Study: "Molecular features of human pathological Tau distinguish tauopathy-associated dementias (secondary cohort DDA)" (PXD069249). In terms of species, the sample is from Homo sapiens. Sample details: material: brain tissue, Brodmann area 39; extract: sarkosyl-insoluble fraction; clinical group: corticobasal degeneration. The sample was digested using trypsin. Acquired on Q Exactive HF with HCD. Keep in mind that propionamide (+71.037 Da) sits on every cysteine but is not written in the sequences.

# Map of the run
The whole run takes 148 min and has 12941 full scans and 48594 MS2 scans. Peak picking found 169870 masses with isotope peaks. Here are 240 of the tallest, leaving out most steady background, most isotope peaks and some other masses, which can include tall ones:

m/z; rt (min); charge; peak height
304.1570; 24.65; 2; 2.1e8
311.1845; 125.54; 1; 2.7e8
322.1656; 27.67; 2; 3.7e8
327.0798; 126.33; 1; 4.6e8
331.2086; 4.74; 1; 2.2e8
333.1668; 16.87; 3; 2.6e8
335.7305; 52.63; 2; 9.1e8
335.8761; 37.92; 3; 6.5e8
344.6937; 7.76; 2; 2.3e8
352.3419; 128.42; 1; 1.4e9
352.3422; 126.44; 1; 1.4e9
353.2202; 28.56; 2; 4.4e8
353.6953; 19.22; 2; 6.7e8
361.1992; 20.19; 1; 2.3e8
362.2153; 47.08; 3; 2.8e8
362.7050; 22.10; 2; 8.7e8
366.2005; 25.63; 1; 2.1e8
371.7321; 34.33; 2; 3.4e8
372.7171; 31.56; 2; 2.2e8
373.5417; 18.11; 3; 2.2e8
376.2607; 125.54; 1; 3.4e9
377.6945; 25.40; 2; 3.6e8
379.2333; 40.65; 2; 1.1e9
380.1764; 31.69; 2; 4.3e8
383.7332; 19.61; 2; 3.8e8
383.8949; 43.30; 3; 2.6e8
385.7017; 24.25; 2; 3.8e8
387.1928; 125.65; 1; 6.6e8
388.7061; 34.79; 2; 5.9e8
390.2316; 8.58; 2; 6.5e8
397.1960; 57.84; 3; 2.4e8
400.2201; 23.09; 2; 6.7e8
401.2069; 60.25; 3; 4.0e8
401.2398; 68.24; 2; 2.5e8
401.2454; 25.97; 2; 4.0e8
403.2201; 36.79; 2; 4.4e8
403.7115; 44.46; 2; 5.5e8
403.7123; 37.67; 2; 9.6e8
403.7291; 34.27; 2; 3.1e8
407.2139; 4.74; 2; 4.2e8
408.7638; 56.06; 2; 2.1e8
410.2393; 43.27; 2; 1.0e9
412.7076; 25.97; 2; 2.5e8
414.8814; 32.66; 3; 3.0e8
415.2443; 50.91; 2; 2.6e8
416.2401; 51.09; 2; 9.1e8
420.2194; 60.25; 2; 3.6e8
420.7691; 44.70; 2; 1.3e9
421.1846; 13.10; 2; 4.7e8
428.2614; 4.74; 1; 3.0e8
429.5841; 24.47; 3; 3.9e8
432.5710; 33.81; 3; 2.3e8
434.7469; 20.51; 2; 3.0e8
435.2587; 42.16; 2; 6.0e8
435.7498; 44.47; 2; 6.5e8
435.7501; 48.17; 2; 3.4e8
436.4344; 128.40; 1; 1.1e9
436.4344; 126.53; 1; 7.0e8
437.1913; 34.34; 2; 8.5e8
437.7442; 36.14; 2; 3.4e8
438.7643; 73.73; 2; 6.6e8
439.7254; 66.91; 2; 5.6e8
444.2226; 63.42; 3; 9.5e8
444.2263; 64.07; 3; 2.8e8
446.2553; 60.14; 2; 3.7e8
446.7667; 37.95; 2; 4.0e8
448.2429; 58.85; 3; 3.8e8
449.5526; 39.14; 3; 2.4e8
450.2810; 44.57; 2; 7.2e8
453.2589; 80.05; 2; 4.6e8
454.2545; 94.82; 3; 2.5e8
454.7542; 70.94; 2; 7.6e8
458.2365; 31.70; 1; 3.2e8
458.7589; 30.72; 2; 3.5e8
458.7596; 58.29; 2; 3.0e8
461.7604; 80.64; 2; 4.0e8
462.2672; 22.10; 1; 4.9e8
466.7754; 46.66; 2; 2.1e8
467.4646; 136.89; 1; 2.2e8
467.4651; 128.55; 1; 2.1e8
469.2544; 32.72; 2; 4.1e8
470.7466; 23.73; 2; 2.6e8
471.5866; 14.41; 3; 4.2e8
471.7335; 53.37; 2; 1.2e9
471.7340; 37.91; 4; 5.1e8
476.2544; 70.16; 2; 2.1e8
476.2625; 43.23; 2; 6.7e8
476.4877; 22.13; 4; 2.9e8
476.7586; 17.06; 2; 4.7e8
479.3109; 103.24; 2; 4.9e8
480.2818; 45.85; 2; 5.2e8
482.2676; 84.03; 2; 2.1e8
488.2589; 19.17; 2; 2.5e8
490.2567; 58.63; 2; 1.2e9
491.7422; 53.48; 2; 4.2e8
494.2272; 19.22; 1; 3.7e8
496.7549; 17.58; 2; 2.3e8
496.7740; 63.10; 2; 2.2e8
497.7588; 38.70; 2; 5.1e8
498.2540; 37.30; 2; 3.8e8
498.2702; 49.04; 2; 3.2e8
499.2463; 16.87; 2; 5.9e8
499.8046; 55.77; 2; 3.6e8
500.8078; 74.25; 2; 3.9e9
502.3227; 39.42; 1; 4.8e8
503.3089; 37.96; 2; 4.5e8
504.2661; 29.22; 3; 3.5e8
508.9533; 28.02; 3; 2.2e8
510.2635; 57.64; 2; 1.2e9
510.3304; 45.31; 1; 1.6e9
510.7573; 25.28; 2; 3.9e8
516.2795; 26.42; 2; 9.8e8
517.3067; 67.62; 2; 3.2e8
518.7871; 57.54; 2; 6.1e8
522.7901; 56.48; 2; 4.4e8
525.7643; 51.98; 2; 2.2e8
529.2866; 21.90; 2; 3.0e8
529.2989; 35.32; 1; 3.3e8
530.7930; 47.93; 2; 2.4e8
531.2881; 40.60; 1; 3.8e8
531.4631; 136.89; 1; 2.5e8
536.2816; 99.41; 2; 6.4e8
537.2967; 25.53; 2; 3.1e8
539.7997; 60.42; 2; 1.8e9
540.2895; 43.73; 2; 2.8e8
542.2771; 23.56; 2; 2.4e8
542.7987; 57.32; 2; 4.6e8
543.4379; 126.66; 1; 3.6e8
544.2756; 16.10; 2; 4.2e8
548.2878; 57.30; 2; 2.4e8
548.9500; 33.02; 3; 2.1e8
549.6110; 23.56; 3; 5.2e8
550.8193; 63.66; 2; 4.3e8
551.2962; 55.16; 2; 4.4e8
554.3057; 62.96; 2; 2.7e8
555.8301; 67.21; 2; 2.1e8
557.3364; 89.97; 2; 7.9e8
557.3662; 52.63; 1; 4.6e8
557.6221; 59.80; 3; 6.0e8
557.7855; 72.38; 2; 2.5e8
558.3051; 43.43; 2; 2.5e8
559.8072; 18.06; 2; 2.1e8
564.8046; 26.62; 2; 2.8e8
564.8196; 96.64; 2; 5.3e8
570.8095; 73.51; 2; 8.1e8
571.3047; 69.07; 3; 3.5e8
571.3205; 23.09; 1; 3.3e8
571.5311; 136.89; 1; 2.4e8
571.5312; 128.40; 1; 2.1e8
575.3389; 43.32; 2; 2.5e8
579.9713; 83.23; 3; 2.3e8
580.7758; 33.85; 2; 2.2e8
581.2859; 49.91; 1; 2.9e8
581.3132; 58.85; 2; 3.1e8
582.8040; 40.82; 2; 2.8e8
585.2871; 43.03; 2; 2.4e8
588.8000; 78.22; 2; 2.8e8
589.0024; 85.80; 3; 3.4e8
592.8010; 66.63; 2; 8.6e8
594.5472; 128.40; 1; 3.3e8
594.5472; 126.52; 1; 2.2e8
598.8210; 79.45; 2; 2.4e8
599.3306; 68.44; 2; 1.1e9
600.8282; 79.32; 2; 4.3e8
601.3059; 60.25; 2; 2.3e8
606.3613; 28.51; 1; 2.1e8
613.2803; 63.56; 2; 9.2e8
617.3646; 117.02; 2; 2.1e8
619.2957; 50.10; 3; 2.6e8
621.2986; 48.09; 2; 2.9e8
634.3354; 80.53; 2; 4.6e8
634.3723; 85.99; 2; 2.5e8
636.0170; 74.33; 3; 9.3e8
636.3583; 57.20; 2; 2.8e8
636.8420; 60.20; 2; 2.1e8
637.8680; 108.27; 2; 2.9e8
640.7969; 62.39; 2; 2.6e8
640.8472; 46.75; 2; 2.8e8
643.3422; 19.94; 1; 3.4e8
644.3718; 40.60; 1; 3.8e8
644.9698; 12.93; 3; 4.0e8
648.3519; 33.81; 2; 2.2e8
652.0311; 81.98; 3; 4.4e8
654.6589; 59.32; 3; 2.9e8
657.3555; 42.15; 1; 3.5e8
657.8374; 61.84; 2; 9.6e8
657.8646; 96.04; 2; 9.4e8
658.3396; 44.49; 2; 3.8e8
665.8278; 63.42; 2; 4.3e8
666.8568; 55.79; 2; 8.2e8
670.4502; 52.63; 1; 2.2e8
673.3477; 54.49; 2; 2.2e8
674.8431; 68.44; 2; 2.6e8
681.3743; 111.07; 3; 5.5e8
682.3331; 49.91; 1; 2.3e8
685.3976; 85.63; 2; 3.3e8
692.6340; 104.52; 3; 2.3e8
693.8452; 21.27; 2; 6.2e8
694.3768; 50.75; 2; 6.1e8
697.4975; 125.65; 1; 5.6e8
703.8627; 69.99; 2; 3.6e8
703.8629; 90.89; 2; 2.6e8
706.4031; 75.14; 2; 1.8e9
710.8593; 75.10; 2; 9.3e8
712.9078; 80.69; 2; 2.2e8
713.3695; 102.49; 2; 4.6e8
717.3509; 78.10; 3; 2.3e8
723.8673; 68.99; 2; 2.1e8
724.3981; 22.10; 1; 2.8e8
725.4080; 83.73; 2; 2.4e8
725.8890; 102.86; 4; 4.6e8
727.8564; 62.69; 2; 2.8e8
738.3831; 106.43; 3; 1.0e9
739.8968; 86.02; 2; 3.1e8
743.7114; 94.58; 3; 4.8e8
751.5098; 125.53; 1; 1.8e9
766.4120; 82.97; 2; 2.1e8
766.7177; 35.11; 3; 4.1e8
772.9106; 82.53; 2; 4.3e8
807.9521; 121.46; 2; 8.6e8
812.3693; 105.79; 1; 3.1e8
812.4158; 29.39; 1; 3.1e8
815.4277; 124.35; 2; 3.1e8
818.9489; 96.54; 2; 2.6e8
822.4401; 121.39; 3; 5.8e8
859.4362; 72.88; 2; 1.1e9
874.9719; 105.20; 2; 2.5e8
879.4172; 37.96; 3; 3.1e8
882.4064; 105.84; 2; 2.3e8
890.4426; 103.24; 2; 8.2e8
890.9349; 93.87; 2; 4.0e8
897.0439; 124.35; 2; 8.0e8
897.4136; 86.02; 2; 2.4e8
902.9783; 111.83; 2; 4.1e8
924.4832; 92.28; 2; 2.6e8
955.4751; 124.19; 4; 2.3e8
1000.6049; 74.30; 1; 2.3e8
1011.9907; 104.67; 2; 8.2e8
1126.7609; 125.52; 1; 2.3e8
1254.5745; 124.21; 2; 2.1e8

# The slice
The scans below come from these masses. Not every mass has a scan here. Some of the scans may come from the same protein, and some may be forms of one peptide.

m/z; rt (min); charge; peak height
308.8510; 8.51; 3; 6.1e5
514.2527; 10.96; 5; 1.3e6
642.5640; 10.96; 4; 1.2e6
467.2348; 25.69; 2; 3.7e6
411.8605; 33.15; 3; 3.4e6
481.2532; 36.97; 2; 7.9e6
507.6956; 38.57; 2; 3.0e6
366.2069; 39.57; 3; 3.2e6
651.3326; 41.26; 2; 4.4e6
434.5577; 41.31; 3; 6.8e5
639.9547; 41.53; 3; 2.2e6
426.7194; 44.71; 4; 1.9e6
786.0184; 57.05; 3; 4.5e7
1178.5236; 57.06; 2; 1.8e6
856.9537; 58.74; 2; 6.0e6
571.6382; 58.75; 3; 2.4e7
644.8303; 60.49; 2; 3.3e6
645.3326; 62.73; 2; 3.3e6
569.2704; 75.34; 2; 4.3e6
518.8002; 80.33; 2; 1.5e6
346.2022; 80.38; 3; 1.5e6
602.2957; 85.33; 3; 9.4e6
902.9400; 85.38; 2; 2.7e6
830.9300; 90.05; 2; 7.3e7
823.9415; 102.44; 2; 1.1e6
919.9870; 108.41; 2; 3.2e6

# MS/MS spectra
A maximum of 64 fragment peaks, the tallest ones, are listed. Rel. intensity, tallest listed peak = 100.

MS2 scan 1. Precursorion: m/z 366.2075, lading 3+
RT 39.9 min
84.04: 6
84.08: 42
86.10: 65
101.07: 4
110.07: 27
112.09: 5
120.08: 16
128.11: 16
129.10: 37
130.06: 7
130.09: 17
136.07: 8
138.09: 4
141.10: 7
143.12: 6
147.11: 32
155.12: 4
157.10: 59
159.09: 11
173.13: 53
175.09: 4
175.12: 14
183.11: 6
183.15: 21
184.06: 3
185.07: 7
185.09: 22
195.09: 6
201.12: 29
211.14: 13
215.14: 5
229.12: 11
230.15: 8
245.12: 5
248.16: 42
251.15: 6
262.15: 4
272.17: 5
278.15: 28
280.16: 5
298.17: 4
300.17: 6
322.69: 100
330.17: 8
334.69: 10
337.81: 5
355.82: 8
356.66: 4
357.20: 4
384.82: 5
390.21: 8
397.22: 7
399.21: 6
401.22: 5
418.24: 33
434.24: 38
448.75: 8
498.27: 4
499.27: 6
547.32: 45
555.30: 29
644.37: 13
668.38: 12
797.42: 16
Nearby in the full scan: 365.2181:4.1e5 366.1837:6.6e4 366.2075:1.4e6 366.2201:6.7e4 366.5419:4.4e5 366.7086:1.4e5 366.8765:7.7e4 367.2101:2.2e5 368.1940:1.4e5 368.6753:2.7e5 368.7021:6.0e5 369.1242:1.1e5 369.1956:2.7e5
Putative peptide: VTVEIHGVSR, confident
From: 1-phosphatidylinositol 4,5-bisphosphate phosphodiesterase delta-1 (PLCD1, P51178)
Fragment matches: y1 at 175.12, y2 at 262.15, y4 at 418.24, y5 at 555.30, y5++ at 278.15, y6 at 668.38, y6++ at 334.69, y7 at 797.42, y7++ at 399.21, y8++ at 448.75, y9++ at 499.27, b2 at 201.12, y2-NH3 at 245.12, y4-NH3 at 401.22, y7-H2O++ at 390.21, b2-H2O at 183.11, a2 at 173.13, int TVE at 330.17, immonium E-H2O at 84.04, immonium L/I at 86.10, immonium H at 110.07, immonium R-NH3 at 112.09

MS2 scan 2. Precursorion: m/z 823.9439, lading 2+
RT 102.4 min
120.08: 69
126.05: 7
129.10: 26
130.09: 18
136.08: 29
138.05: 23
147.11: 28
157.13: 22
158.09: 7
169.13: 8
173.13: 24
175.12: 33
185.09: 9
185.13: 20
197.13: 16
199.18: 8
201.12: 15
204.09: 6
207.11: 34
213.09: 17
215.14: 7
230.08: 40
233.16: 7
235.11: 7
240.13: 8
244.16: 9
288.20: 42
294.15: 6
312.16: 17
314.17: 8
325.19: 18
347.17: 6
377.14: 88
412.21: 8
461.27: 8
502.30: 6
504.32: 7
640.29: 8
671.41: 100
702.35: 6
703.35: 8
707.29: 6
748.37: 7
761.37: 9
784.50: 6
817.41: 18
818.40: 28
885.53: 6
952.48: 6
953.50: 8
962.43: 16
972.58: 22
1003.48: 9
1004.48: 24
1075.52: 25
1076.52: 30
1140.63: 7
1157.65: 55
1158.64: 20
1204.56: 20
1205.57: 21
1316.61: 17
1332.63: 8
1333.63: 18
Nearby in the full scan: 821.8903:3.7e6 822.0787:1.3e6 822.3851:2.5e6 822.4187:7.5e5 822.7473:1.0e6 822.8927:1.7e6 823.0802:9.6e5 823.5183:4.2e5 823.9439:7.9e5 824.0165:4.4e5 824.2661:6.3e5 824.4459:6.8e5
Putative peptide: NDFIGQSTIPLNSLK, confident
From: 1-phosphatidylinositol 4,5-bisphosphate phosphodiesterase delta-1 (PLCD1, P51178)
Fragment matches: y1 at 147.11, y4 at 461.27, y6 at 671.41, y7 at 784.50, y8 at 885.53, y9 at 972.58, y11 at 1157.65, b2 at 230.08, b3 at 377.14, y1-H2O at 129.10, y1-NH3 at 130.09, y11-NH3 at 1140.63, int PLN at 325.19, immonium F at 120.08

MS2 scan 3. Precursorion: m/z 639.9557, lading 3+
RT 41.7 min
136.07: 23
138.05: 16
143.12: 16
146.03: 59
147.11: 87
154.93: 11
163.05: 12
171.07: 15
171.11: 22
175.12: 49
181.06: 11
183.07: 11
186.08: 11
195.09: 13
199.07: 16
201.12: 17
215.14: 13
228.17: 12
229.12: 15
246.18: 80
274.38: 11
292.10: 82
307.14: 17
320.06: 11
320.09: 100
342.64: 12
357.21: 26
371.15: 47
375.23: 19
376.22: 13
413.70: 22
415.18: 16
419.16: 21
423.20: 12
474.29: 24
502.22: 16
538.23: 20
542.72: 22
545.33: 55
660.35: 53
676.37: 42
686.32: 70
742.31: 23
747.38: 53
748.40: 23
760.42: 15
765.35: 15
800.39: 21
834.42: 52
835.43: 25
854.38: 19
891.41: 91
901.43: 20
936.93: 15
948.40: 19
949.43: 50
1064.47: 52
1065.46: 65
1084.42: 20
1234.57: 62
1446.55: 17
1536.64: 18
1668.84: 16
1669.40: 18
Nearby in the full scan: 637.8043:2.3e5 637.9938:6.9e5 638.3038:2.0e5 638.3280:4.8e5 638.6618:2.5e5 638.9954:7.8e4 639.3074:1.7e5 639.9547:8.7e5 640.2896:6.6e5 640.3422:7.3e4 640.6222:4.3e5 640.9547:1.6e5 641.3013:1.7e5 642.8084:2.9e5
Putative peptide: unassigned

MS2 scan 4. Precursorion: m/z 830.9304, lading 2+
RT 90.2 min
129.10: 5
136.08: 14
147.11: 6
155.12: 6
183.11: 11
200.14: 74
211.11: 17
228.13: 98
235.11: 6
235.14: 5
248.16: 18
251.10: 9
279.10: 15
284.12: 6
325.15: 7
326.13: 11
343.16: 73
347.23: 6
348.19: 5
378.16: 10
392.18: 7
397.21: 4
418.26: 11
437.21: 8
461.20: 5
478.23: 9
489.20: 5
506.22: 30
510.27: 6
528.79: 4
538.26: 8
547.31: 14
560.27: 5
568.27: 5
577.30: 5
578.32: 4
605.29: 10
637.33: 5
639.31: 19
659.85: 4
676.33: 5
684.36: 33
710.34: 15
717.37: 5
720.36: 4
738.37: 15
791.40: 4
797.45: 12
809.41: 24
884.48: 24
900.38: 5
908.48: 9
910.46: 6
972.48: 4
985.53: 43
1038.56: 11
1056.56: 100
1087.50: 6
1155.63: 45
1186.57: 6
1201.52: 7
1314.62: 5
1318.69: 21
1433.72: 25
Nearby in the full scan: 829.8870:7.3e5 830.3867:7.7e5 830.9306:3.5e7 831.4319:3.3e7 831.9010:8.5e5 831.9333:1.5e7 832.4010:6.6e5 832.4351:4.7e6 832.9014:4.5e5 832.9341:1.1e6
Putative peptide: NLDYVATSIHEAVTK, confident
From: Aspartate aminotransferase, cytoplasmic (GOT1, P17174)
Fragment matches: y1 at 147.11, y2 at 248.16, y3 at 347.23, y4 at 418.26, y5 at 547.31, y6 at 684.36, y7 at 797.45, y8 at 884.48, y9 at 985.53, y10 at 1056.56, y10++ at 528.79, y11 at 1155.63, y11++ at 578.32, y12 at 1318.69, y12++ at 659.85, y13 at 1433.72, y13++ at 717.37, b2 at 228.13, b3 at 343.16, b4 at 506.22, b5 at 605.29, b6 at 676.33, b12 at 1314.62, y1-H2O at 129.10, y10-H2O at 1038.56, b2-NH3 at 211.11, b3-H2O at 325.15, b3-NH3 at 326.13, b4-NH3 at 489.20, a2 at 200.14, a4 at 478.23, a5 at 577.30, int DY-CO at 251.10, int DY at 279.10, int DYV at 378.16, int LDY at 392.18, int HEAV at 437.21, immonium Y at 136.08

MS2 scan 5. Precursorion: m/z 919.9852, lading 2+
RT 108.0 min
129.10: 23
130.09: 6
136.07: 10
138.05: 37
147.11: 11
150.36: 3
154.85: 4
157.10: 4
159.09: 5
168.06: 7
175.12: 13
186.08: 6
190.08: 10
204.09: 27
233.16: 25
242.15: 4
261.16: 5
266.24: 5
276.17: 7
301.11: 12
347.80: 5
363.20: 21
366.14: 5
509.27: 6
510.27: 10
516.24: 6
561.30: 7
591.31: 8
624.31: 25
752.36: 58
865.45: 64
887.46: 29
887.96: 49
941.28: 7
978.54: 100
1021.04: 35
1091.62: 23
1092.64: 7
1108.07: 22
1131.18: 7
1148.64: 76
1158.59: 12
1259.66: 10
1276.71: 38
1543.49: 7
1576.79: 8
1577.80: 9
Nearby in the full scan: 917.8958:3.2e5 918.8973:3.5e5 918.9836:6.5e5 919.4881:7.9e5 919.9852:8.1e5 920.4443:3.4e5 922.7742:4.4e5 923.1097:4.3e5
Putative peptide: KLEM(ox)TELLLQQFSSR, confident
From: Golgin subfamily A member 2 (GOLGA2, Q08379)
Fragment matches: y1 at 175.12, y5 at 624.31, y6 at 752.36, y7 at 865.45, y8 at 978.54, y9 at 1091.62, b13 at 1577.80

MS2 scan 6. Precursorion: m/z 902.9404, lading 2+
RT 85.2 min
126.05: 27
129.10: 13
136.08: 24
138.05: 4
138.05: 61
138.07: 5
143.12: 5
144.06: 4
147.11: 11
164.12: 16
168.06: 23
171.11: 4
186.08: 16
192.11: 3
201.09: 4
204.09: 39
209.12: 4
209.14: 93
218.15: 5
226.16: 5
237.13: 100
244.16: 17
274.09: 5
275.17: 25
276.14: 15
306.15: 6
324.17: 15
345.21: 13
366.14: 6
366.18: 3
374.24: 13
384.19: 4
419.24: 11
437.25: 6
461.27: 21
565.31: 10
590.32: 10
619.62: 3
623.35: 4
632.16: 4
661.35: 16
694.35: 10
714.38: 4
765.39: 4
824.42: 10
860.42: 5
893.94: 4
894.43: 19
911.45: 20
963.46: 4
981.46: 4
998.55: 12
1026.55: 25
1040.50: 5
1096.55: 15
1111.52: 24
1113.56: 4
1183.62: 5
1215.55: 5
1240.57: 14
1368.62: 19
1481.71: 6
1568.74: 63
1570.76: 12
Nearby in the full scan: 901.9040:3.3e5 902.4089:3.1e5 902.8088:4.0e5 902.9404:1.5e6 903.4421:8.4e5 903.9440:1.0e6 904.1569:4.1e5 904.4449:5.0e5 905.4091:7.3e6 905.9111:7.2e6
Putative peptide: HVSIQEAESYAESVGAK, confident
From: Ras-related protein Rab-21 (RAB21, Q9UL25)
Fragment matches: y1 at 147.11, y2 at 218.15, y3 at 275.17, y4 at 374.24, y5 at 461.27, y6 at 590.32, y7 at 661.35, y8 at 824.42, y9 at 911.45, y10 at 1040.50, y11 at 1111.52, y12 at 1240.57, y13 at 1368.62, y14 at 1481.71, y15 at 1568.74, b2 at 237.13, b3 at 324.17, b4 at 437.25, b5 at 565.31, b6 at 694.35, b7 at 765.39, b8 at 894.43, b9 at 981.46, b11 at 1215.55, y1-H2O at 129.10, b3-H2O at 306.15, b4-H2O at 419.24, b9-H2O at 963.46, a2 at 209.14, p-H2O++ at 893.94, int EA at 201.09, immonium Y at 136.08

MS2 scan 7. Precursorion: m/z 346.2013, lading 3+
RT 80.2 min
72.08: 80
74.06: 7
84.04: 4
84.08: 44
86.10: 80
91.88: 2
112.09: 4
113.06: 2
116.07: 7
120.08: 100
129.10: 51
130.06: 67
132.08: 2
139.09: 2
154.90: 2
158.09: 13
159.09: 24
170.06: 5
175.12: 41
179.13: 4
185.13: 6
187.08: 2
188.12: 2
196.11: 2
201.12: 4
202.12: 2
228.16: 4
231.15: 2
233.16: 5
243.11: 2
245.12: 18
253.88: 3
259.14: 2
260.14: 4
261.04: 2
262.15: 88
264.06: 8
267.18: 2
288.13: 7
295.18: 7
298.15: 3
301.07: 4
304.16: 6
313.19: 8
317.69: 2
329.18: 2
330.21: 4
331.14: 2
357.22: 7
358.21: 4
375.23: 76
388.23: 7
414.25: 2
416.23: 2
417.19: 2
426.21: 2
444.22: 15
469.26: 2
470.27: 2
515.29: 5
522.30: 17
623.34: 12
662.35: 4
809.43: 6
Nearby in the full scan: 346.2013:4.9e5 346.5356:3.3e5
Putative peptide: VKWTFLSR, confident
From: Brevican core protein (BCAN, Q96GW7)
Fragment matches: y1 at 175.12, y2 at 262.15, y3 at 375.23, y3++ at 188.12, y4 at 522.30, y5 at 623.34, y6 at 809.43, y7++ at 469.26, b3 at 414.25, b4 at 515.29, b5 at 662.35, b6++ at 388.23, y1-NH3 at 158.09, y2-NH3 at 245.12, y3-H2O at 357.22, y3-NH3 at 358.21, int LS at 201.12, int WT-CO at 260.14, int WT at 288.13, int KWT at 416.23, immonium V at 72.08, immonium T at 74.06, immonium K-NH3 at 84.08, immonium L/I at 86.10, immonium R-NH3 at 112.09, immonium F at 120.08, immonium W at 159.09

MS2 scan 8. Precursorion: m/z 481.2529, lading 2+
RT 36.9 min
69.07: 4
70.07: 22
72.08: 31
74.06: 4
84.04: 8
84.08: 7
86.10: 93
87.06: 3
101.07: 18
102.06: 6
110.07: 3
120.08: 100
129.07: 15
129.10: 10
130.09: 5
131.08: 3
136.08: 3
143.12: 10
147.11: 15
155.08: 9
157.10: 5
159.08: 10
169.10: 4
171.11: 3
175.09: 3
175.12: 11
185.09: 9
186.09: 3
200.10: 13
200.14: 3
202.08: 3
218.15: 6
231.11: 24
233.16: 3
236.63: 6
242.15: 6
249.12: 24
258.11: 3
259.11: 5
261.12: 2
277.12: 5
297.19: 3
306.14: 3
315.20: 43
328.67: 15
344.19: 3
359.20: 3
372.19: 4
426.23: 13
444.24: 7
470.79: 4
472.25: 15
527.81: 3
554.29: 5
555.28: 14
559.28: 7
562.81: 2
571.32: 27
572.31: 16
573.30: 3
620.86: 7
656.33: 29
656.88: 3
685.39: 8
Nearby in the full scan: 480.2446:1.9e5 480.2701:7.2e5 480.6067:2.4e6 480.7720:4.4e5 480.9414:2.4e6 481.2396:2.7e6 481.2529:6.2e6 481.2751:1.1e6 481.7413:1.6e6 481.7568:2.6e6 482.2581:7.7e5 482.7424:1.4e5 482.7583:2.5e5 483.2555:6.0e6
Putative peptide: EFIQEPAK, confident
From: Protein arginine N-methyltransferase 5 (PRMT5, O14744)
Fragment matches: y1 at 147.11, y2 at 218.15, y3 at 315.20, y4 at 444.24, y6 at 685.39, b2 at 277.12, y1-H2O at 129.10, y1-NH3 at 130.09, y2-H2O at 200.14, y3-H2O at 297.19, y4-H2O at 426.23, y5-H2O at 554.29, y5-NH3 at 555.28, b2-H2O at 259.11, b3-H2O at 372.19, a1 at 102.06, a2 at 249.12, p-H2O++ at 472.25, int PA at 169.10, int IQ at 242.15, int QE at 258.11, immonium P at 70.07, immonium E-H2O at 84.04, immonium K-NH3 at 84.08, immonium L/I at 86.10, immonium Q at 101.07, immonium F at 120.08

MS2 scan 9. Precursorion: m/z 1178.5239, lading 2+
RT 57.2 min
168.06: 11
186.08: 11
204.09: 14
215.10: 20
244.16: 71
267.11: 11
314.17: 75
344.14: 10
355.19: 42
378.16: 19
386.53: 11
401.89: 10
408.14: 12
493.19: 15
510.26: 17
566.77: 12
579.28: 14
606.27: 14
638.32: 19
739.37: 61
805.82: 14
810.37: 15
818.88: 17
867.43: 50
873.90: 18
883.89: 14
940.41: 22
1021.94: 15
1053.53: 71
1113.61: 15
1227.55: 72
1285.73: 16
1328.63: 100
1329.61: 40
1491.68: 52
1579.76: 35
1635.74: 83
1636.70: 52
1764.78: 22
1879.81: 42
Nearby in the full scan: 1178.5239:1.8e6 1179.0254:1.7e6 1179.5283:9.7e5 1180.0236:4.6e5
Putative peptide: VDVYDEGSYTCSVQTQHEPK, confident
From: Limbic system-associated membrane protein (LSAMP, Q13449)
Fragment matches: y2 at 244.16, y4 at 510.26, y5 at 638.32, y6 at 739.37, y7 at 867.43, y9 at 1053.53, y11 at 1328.63, y12 at 1491.68, y14 at 1635.74, y15 at 1764.78, y16 at 1879.81, y16++ at 940.41, y17++ at 1021.94, b2 at 215.10, b3 at 314.17, y3-H2O at 355.19, y15-H2O++ at 873.90, int HE at 267.11, int DVY at 378.16, int YDE at 408.14, int DVYD at 493.19

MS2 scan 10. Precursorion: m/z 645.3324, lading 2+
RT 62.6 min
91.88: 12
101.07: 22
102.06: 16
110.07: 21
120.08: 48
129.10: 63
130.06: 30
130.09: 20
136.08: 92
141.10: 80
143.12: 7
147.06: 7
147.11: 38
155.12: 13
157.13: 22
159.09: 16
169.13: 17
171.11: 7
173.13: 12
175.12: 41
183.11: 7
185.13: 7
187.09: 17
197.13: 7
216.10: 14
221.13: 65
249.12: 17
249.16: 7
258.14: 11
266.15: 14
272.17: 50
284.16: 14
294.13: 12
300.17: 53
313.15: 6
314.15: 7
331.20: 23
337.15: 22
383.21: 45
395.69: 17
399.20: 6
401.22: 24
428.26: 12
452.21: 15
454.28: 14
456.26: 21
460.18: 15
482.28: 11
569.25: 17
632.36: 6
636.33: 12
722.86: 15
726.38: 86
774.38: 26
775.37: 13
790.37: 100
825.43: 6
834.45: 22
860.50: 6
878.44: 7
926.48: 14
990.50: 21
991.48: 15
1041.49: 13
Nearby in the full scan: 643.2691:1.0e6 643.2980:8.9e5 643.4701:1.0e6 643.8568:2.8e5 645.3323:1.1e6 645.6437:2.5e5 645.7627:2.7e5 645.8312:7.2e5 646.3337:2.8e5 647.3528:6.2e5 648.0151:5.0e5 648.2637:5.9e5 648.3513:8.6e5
Putative peptide: LWTVPTNM(ox)PSK, confident
From: Oligodendrocyte-myelin glycoprotein (OMG, P23515)
Fragment matches: y1 at 147.11, y3 at 331.20, y7 at 790.37, y7++ at 395.69, y9 at 990.50, b2 at 300.17, b3 at 401.22, y1-H2O at 129.10, y1-NH3 at 130.09, y7-CH4SO at 726.38, b3-H2O at 383.21, b4-H2O at 482.28, a2 at 272.17, p-H2O++ at 636.33, int PTN at 313.15, int PTNM(ox) at 460.18, immonium W at 159.09

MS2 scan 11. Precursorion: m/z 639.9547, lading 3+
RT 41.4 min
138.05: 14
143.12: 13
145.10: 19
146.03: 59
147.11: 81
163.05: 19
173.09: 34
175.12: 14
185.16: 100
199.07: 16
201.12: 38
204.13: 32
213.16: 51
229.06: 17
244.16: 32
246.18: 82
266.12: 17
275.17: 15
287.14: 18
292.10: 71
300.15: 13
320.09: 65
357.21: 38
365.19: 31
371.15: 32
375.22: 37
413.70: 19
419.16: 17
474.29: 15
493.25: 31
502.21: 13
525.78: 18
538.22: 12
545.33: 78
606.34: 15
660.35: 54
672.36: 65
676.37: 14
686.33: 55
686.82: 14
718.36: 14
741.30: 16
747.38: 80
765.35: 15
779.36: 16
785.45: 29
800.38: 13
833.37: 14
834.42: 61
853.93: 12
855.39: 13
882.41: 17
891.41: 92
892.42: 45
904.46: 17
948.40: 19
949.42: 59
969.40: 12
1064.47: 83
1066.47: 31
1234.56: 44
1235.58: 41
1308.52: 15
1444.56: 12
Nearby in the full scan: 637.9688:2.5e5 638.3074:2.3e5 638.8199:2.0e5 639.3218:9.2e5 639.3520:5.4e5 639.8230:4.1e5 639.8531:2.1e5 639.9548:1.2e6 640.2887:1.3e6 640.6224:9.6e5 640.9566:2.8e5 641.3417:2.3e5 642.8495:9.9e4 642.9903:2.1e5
Putative peptide: no confident match

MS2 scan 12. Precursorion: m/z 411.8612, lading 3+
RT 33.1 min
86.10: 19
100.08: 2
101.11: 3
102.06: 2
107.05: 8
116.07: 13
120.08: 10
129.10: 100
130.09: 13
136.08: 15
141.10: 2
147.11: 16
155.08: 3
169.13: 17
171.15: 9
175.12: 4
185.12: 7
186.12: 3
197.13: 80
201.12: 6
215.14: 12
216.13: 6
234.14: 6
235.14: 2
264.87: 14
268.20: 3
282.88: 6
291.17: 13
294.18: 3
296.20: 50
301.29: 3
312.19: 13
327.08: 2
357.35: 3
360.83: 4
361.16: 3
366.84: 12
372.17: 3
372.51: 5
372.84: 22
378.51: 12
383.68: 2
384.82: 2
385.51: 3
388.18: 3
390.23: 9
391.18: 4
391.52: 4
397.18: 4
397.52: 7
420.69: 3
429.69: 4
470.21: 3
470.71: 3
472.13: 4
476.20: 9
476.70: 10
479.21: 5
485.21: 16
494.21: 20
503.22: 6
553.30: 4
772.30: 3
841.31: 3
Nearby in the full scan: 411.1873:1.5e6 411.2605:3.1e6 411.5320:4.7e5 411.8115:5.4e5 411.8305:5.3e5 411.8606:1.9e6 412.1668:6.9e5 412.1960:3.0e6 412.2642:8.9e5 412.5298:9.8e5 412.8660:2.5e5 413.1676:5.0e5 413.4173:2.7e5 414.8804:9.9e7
Putative peptide: unknown

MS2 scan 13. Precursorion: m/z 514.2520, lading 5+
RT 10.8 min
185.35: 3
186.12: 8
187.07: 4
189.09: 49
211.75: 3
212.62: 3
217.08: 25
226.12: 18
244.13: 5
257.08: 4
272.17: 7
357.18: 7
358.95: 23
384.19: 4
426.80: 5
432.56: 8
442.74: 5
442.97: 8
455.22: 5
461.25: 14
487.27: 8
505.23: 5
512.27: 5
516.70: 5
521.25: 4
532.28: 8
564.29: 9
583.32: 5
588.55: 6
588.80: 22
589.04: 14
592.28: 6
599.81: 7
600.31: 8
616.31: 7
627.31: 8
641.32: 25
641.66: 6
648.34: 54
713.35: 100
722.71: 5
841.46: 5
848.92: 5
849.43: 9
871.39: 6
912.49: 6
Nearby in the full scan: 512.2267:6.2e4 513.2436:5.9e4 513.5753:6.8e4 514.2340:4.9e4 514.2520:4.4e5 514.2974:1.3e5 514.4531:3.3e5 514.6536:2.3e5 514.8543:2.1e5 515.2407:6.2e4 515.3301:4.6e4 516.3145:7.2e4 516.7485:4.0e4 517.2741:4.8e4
Putative peptide: SEGEDKPQSEGKPASQAKPESQPR, confident
From: Transcription elongation factor A protein-like 5 (TCEAL5, Q5H9L2)
Fragment matches: y2 at 272.17, y4 at 487.27, y5 at 616.31, y6 at 713.35, y6++ at 357.18, y7 at 841.46, y8 at 912.49, y10++ at 564.29, y11++ at 599.81, y12++ at 648.34, y12+++ at 432.56, y16++ at 848.92, y18+++ at 641.32, b2 at 217.08, b8 at 871.39, y9-NH3++ at 512.27, a2 at 189.09, int GK at 186.12, int EG at 187.07, int PQ at 226.12, int DK at 244.13, int PASQ at 384.19, int PASQA at 455.22, int PASQAK at 583.32, int PQSEGK at 627.31, y11++ iso1 at 600.31, y16++ iso1 at 849.43

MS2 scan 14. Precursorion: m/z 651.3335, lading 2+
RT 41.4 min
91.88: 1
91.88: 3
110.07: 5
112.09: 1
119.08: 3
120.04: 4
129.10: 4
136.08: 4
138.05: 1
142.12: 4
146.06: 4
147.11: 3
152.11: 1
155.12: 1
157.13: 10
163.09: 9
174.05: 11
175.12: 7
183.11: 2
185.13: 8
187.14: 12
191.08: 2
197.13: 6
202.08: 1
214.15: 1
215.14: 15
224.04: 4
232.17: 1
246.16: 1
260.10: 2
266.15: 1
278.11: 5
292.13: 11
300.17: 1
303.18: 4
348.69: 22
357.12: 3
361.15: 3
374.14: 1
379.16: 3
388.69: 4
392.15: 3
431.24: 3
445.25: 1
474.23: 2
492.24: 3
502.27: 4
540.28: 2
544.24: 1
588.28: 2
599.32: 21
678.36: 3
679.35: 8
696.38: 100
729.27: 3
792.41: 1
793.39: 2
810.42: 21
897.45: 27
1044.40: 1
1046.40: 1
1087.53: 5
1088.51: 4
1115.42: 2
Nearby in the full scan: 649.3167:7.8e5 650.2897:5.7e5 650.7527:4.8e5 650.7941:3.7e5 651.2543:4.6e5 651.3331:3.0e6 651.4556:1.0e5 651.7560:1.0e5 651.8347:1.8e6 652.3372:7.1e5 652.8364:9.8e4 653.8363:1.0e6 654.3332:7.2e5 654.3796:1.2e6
Putative peptide: ITW(kyn)SNPPAQGAR, probable
From: Aspartate aminotransferase, cytoplasmic (GOT1, P17174)
Fragment matches: y1 at 175.12, y2 at 246.16, y3 at 303.18, y4 at 431.24, y5 at 502.27, y6 at 599.32, y6++ at 300.17, y7 at 696.38, y7++ at 348.69, y8 at 810.42, y9 at 897.45, y10 at 1087.53, b2 at 215.14, b4 at 492.24, y7-NH3 at 679.35, y8-NH3 at 793.39, b2-H2O at 197.13, b4-H2O at 474.23, b5-H2O at 588.28, a2 at 187.14, int SN at 202.08, int W(kyn)S-H2O at 260.10, int PPA at 266.15, int W(kyn)S at 278.11, int TW(kyn) at 292.13, int TW(kyn)S-H2O at 361.15, int W(kyn)SN-H2O at 374.14, int TW(kyn)S at 379.16, int W(kyn)SN at 392.15, immonium R-NH3 at 112.09

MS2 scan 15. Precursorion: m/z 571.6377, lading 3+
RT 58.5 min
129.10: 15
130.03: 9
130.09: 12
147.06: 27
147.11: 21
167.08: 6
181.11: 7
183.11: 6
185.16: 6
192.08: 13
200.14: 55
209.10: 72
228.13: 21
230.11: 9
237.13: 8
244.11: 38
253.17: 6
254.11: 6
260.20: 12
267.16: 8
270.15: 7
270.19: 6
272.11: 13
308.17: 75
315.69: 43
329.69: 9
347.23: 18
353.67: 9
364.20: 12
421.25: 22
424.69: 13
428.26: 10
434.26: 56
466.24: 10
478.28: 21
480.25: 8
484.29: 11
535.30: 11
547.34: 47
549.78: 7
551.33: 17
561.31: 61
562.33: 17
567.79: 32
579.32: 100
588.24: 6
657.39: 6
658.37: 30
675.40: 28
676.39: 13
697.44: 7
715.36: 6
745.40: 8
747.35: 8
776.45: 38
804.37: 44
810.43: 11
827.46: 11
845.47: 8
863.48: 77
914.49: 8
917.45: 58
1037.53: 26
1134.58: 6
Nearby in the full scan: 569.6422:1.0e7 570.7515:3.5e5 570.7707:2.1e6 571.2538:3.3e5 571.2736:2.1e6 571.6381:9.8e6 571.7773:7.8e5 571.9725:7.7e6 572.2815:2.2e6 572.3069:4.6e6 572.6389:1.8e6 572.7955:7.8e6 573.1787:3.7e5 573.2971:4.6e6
Putative peptide: AHVIGTPCSTQISSLK, confident
From: Oligodendrocyte-myelin glycoprotein (OMG, P23515)
Fragment matches: y1 at 147.11, y2 at 260.20, y3 at 347.23, y4 at 434.26, y5 at 547.34, y6 at 675.40, y7 at 776.45, y8 at 863.48, y9 at 1037.53, y10 at 1134.58, y10++ at 567.79, b2 at 209.10, b3 at 308.17, b4 at 421.25, b5 at 478.28, b6 at 579.32, y1-H2O at 129.10, y1-NH3 at 130.09, y6-H2O at 657.39, y8-H2O at 845.47, b6-H2O at 561.31, b7-H2O at 658.37, b7-H2O++ at 329.69, a2 at 181.11, a6 at 551.33, int TQ at 230.11, int HV at 237.13, int PC-CO at 244.11, int PC at 272.11, int PCSTQ at 588.24

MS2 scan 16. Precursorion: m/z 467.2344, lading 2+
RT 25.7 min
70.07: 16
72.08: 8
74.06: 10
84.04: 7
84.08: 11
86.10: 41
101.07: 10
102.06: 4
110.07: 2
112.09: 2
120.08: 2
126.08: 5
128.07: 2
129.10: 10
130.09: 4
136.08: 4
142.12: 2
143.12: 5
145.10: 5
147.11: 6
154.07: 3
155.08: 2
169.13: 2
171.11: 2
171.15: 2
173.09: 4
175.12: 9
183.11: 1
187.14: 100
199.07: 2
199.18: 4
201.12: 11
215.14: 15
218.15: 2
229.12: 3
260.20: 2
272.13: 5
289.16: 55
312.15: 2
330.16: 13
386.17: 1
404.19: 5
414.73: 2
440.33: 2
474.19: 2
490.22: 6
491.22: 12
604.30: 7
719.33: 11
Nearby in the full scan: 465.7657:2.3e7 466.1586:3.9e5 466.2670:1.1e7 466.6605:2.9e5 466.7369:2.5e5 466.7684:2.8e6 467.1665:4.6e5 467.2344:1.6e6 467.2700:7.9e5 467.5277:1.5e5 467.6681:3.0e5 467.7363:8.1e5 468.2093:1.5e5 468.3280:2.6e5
Putative peptide: TLDISN(deam)NR, confident
From: Oligodendrocyte-myelin glycoprotein (OMG, P23515)
Fragment matches: y1 at 175.12, y2 at 289.16, y3 at 404.19, y4 at 491.22, y5 at 604.30, y6 at 719.33, b2 at 215.14, b3 at 330.16, y2-NH3 at 272.13, y3-H2O at 386.17, y4-NH3 at 474.19, b3-H2O at 312.15, a1 at 74.06, a2 at 187.14, int IS-H2O at 183.11, int IS at 201.12, int LD at 229.12, immonium L/I at 86.10, immonium R-NH3 at 112.09

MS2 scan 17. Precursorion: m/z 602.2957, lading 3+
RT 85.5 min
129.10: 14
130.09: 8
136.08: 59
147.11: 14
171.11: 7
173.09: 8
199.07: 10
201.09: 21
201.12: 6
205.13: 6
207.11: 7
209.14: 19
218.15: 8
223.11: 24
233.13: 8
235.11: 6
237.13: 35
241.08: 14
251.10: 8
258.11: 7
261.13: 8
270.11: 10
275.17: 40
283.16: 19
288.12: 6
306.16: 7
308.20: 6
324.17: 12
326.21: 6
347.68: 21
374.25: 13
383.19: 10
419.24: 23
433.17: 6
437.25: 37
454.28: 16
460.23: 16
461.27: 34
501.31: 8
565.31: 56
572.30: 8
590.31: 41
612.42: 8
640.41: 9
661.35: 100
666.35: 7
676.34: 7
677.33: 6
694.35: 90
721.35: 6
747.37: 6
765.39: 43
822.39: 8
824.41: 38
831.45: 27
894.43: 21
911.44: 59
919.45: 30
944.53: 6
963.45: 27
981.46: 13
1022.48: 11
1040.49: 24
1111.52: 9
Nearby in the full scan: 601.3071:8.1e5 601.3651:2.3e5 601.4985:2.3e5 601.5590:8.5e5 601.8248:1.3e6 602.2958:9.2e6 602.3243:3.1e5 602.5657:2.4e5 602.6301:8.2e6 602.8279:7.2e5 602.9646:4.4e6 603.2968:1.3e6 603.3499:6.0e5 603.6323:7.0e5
The same neutral mass as scan 6, at another charge and at about the same time. Shared peaks include that scan's y3, y5, y6, y7, y8, y9, y10 and y11.
Putative peptide: HVSIQEAESYAESVGAK, confident
From: Ras-related protein Rab-21 (RAB21, Q9UL25)
Fragment matches: y1 at 147.11, y2 at 218.15, y3 at 275.17, y5 at 461.27, y6 at 590.31, y7 at 661.35, y8 at 824.41, y9 at 911.44, y10 at 1040.49, y11 at 1111.52, b2 at 237.13, b3 at 324.17, b4 at 437.25, b5 at 565.31, b5++ at 283.16, b6 at 694.35, b6++ at 347.68, b7 at 765.39, b7++ at 383.19, b8 at 894.43, b9 at 981.46, y1-H2O at 129.10, y1-NH3 at 130.09, y2-NH3 at 201.12, y6-H2O at 572.30, y10-H2O at 1022.48, b3-H2O at 306.16, b4-H2O at 419.24, b6-H2O at 676.34, b6-NH3 at 677.33, b7-H2O at 747.37, b9-H2O at 963.45, a2 at 209.14, a6 at 666.35, int EA-CO at 173.09, int EA at 201.09, int YA-CO at 207.11, int SY-CO at 223.11, int YA at 235.11, int SY at 251.10, int QE at 258.11, int AES-H2O at 270.11, int AES at 288.12, immonium Y at 136.08

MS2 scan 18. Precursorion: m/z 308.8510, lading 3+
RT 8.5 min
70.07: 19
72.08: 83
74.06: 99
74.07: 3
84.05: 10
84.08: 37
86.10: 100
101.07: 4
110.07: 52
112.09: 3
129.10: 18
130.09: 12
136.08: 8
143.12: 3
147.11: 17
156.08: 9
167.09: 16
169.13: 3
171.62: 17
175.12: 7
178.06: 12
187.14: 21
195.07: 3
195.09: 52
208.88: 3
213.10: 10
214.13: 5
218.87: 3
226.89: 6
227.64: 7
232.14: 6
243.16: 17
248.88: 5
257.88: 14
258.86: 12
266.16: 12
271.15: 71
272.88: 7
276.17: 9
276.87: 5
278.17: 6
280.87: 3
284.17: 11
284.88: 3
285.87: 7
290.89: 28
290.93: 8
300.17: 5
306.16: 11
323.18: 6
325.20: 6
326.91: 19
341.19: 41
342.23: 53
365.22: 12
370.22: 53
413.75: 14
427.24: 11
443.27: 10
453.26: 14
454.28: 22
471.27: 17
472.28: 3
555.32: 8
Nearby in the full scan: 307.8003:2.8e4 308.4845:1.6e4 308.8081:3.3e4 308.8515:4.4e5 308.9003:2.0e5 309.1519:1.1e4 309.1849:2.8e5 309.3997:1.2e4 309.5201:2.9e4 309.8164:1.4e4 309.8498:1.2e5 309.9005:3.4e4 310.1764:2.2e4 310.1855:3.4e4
Putative peptide: RGGVTLGHK, confident
From: Sorbitol dehydrogenase (SORD, Q00796)
Fragment matches: y1 at 147.11, y1++ at 74.06, y2 at 284.17, y3 at 341.19, y4 at 454.28, y4++ at 227.64, y5 at 555.32, y5++ at 278.17, b2 at 214.13, b3 at 271.15, b4 at 370.22, b5 at 471.27, y1-H2O at 129.10, y1-NH3 at 130.09, y2-H2O at 266.16, y3-H2O at 323.18, b5-H2O at 453.26, a3 at 243.16, a4 at 342.23, a5 at 443.27, int GH-CO at 167.09, int GH at 195.09, immonium V at 72.08, immonium K-NH3 at 84.08, immonium L/I at 86.10, immonium H at 110.07, immonium R-NH3 at 112.09

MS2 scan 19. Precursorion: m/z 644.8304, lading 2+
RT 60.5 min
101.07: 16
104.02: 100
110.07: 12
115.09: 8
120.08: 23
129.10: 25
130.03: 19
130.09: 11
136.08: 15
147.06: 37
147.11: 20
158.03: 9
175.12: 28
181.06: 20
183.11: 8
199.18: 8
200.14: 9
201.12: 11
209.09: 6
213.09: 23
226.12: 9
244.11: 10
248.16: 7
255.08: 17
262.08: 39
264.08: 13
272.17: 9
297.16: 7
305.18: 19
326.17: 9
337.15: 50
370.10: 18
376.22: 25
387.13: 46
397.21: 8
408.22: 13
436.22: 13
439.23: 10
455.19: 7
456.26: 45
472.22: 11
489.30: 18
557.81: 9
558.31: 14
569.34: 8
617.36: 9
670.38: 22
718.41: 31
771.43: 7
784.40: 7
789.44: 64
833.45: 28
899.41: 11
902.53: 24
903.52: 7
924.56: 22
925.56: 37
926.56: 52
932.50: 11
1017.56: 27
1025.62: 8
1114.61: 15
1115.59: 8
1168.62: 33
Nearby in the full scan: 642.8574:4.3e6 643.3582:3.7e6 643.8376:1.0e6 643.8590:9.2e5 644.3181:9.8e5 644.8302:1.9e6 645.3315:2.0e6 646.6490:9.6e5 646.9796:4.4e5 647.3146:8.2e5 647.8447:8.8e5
Putative peptide: CPDIATQLAGTK, confident
From: Glutathione synthetase (GSS, P48637)
Fragment matches: y1 at 147.11, y2 at 248.16, y3 at 305.18, y4 at 376.22, y5 at 489.30, y6 at 617.36, y7 at 718.41, y8 at 789.44, y9 at 902.53, y10 at 1017.56, y11 at 1114.61, y11++ at 557.81, b3 at 387.13, y1-H2O at 129.10, y1-NH3 at 130.09, y8-H2O at 771.43, a1 at 147.06, a2 at 244.11, int PDI at 326.17, int PDIA at 397.21, immonium Q at 101.07

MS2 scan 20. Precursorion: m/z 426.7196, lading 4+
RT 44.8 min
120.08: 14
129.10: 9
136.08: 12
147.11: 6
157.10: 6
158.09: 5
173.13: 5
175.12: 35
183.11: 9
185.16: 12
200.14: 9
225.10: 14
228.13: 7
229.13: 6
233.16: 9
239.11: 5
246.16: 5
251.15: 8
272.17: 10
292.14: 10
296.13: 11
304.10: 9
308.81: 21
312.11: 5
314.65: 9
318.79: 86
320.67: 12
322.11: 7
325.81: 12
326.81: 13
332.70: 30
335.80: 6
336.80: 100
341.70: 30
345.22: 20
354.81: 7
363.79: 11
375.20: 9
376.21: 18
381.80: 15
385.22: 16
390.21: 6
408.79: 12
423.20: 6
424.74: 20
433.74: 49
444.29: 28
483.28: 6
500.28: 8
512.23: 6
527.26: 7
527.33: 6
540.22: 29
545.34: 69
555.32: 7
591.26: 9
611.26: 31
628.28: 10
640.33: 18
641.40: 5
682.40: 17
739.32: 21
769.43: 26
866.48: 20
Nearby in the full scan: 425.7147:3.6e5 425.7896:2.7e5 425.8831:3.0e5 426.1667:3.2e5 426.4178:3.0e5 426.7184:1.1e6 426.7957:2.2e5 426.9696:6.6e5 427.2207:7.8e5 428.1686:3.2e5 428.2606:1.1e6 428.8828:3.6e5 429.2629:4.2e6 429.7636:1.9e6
Putative peptide: DCHLAQVPSHTVVAR, probable
From: Serotransferrin (TF, P02787)
Fragment matches: y1 at 175.12, y2 at 246.16, y3 at 345.22, y4 at 444.29, y5 at 545.34, y6 at 682.40, y6++ at 341.70, y7 at 769.43, y7++ at 385.22, y8 at 866.48, y8++ at 433.74, y9++ at 483.28, b4 at 540.22, b5 at 611.26, b6 at 739.32, y1-NH3 at 158.09, y2-NH3 at 229.13, y5-H2O at 527.33, y6-H2O++ at 332.70, y7-H2O++ at 376.21, y8-H2O++ at 424.74, a4 at 512.23, int QV-CO at 200.14, int SH at 225.10, int QV at 228.13, int HT at 239.11, int HL at 251.15, int CH at 312.11, int PSHT at 423.20

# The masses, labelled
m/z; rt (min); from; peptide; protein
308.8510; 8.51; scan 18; RGGVTLGHK; SORD
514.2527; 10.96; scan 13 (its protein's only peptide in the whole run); SEGEDKPQSEGKPASQAKPESQPR; TCEAL5 (rests on one peptide)
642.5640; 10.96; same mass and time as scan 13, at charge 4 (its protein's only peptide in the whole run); SEGEDKPQSEGKPASQAKPESQPR; TCEAL5 (rests on one peptide)
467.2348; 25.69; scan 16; TLDISN(deam)NR; OMG
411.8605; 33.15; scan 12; unknown; -
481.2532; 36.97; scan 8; EFIQEPAK; PRMT5
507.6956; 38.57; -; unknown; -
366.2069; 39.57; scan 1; VTVEIHGVSR; PLCD1
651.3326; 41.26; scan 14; ITW(kyn)SNPPAQGAR; GOT1
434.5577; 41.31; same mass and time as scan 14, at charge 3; ITW(kyn)SNPPAQGAR; GOT1
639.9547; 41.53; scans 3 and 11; unknown; -
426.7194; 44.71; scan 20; DCHLAQVPSHTVVAR; TF
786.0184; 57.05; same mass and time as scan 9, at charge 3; VDVYDEGSYTCSVQTQHEPK; LSAMP
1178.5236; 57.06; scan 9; VDVYDEGSYTCSVQTQHEPK; LSAMP
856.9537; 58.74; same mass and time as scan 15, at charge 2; AHVIGTPCSTQISSLK; OMG
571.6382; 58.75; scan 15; AHVIGTPCSTQISSLK; OMG
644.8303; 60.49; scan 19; CPDIATQLAGTK; GSS
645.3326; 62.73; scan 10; LWTVPTNM(ox)PSK; OMG
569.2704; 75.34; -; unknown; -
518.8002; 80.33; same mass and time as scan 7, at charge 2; VKWTFLSR; BCAN
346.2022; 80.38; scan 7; VKWTFLSR; BCAN
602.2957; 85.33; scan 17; HVSIQEAESYAESVGAK; RAB21
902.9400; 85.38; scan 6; HVSIQEAESYAESVGAK; RAB21
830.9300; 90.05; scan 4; NLDYVATSIHEAVTK; GOT1
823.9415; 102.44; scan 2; NDFIGQSTIPLNSLK; PLCD1
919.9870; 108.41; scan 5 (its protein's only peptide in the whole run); KLEM(ox)TELLLQQFSSR; GOLGA2 (rests on one peptide)

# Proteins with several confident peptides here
- Scans 1 and 2: 2 peptides of 1-phosphatidylinositol 4,5-bisphosphate phosphodiesterase delta-1 (PLCD1, P51178). These scans cover residues 656-665 and 713-727 of its 756 residues.
- Scans 4 and 14: 2 peptides of Aspartate aminotransferase, cytoplasmic (GOT1, P17174). These scans cover residues 294-305 and 397-411 of its 413 residues.
- Scans 10, 15 and 16: 3 peptides of Oligodendrocyte-myelin glycoprotein (OMG, P23515). These scans cover residues 82-89, 158-168 and 247-262 of its 440 residues.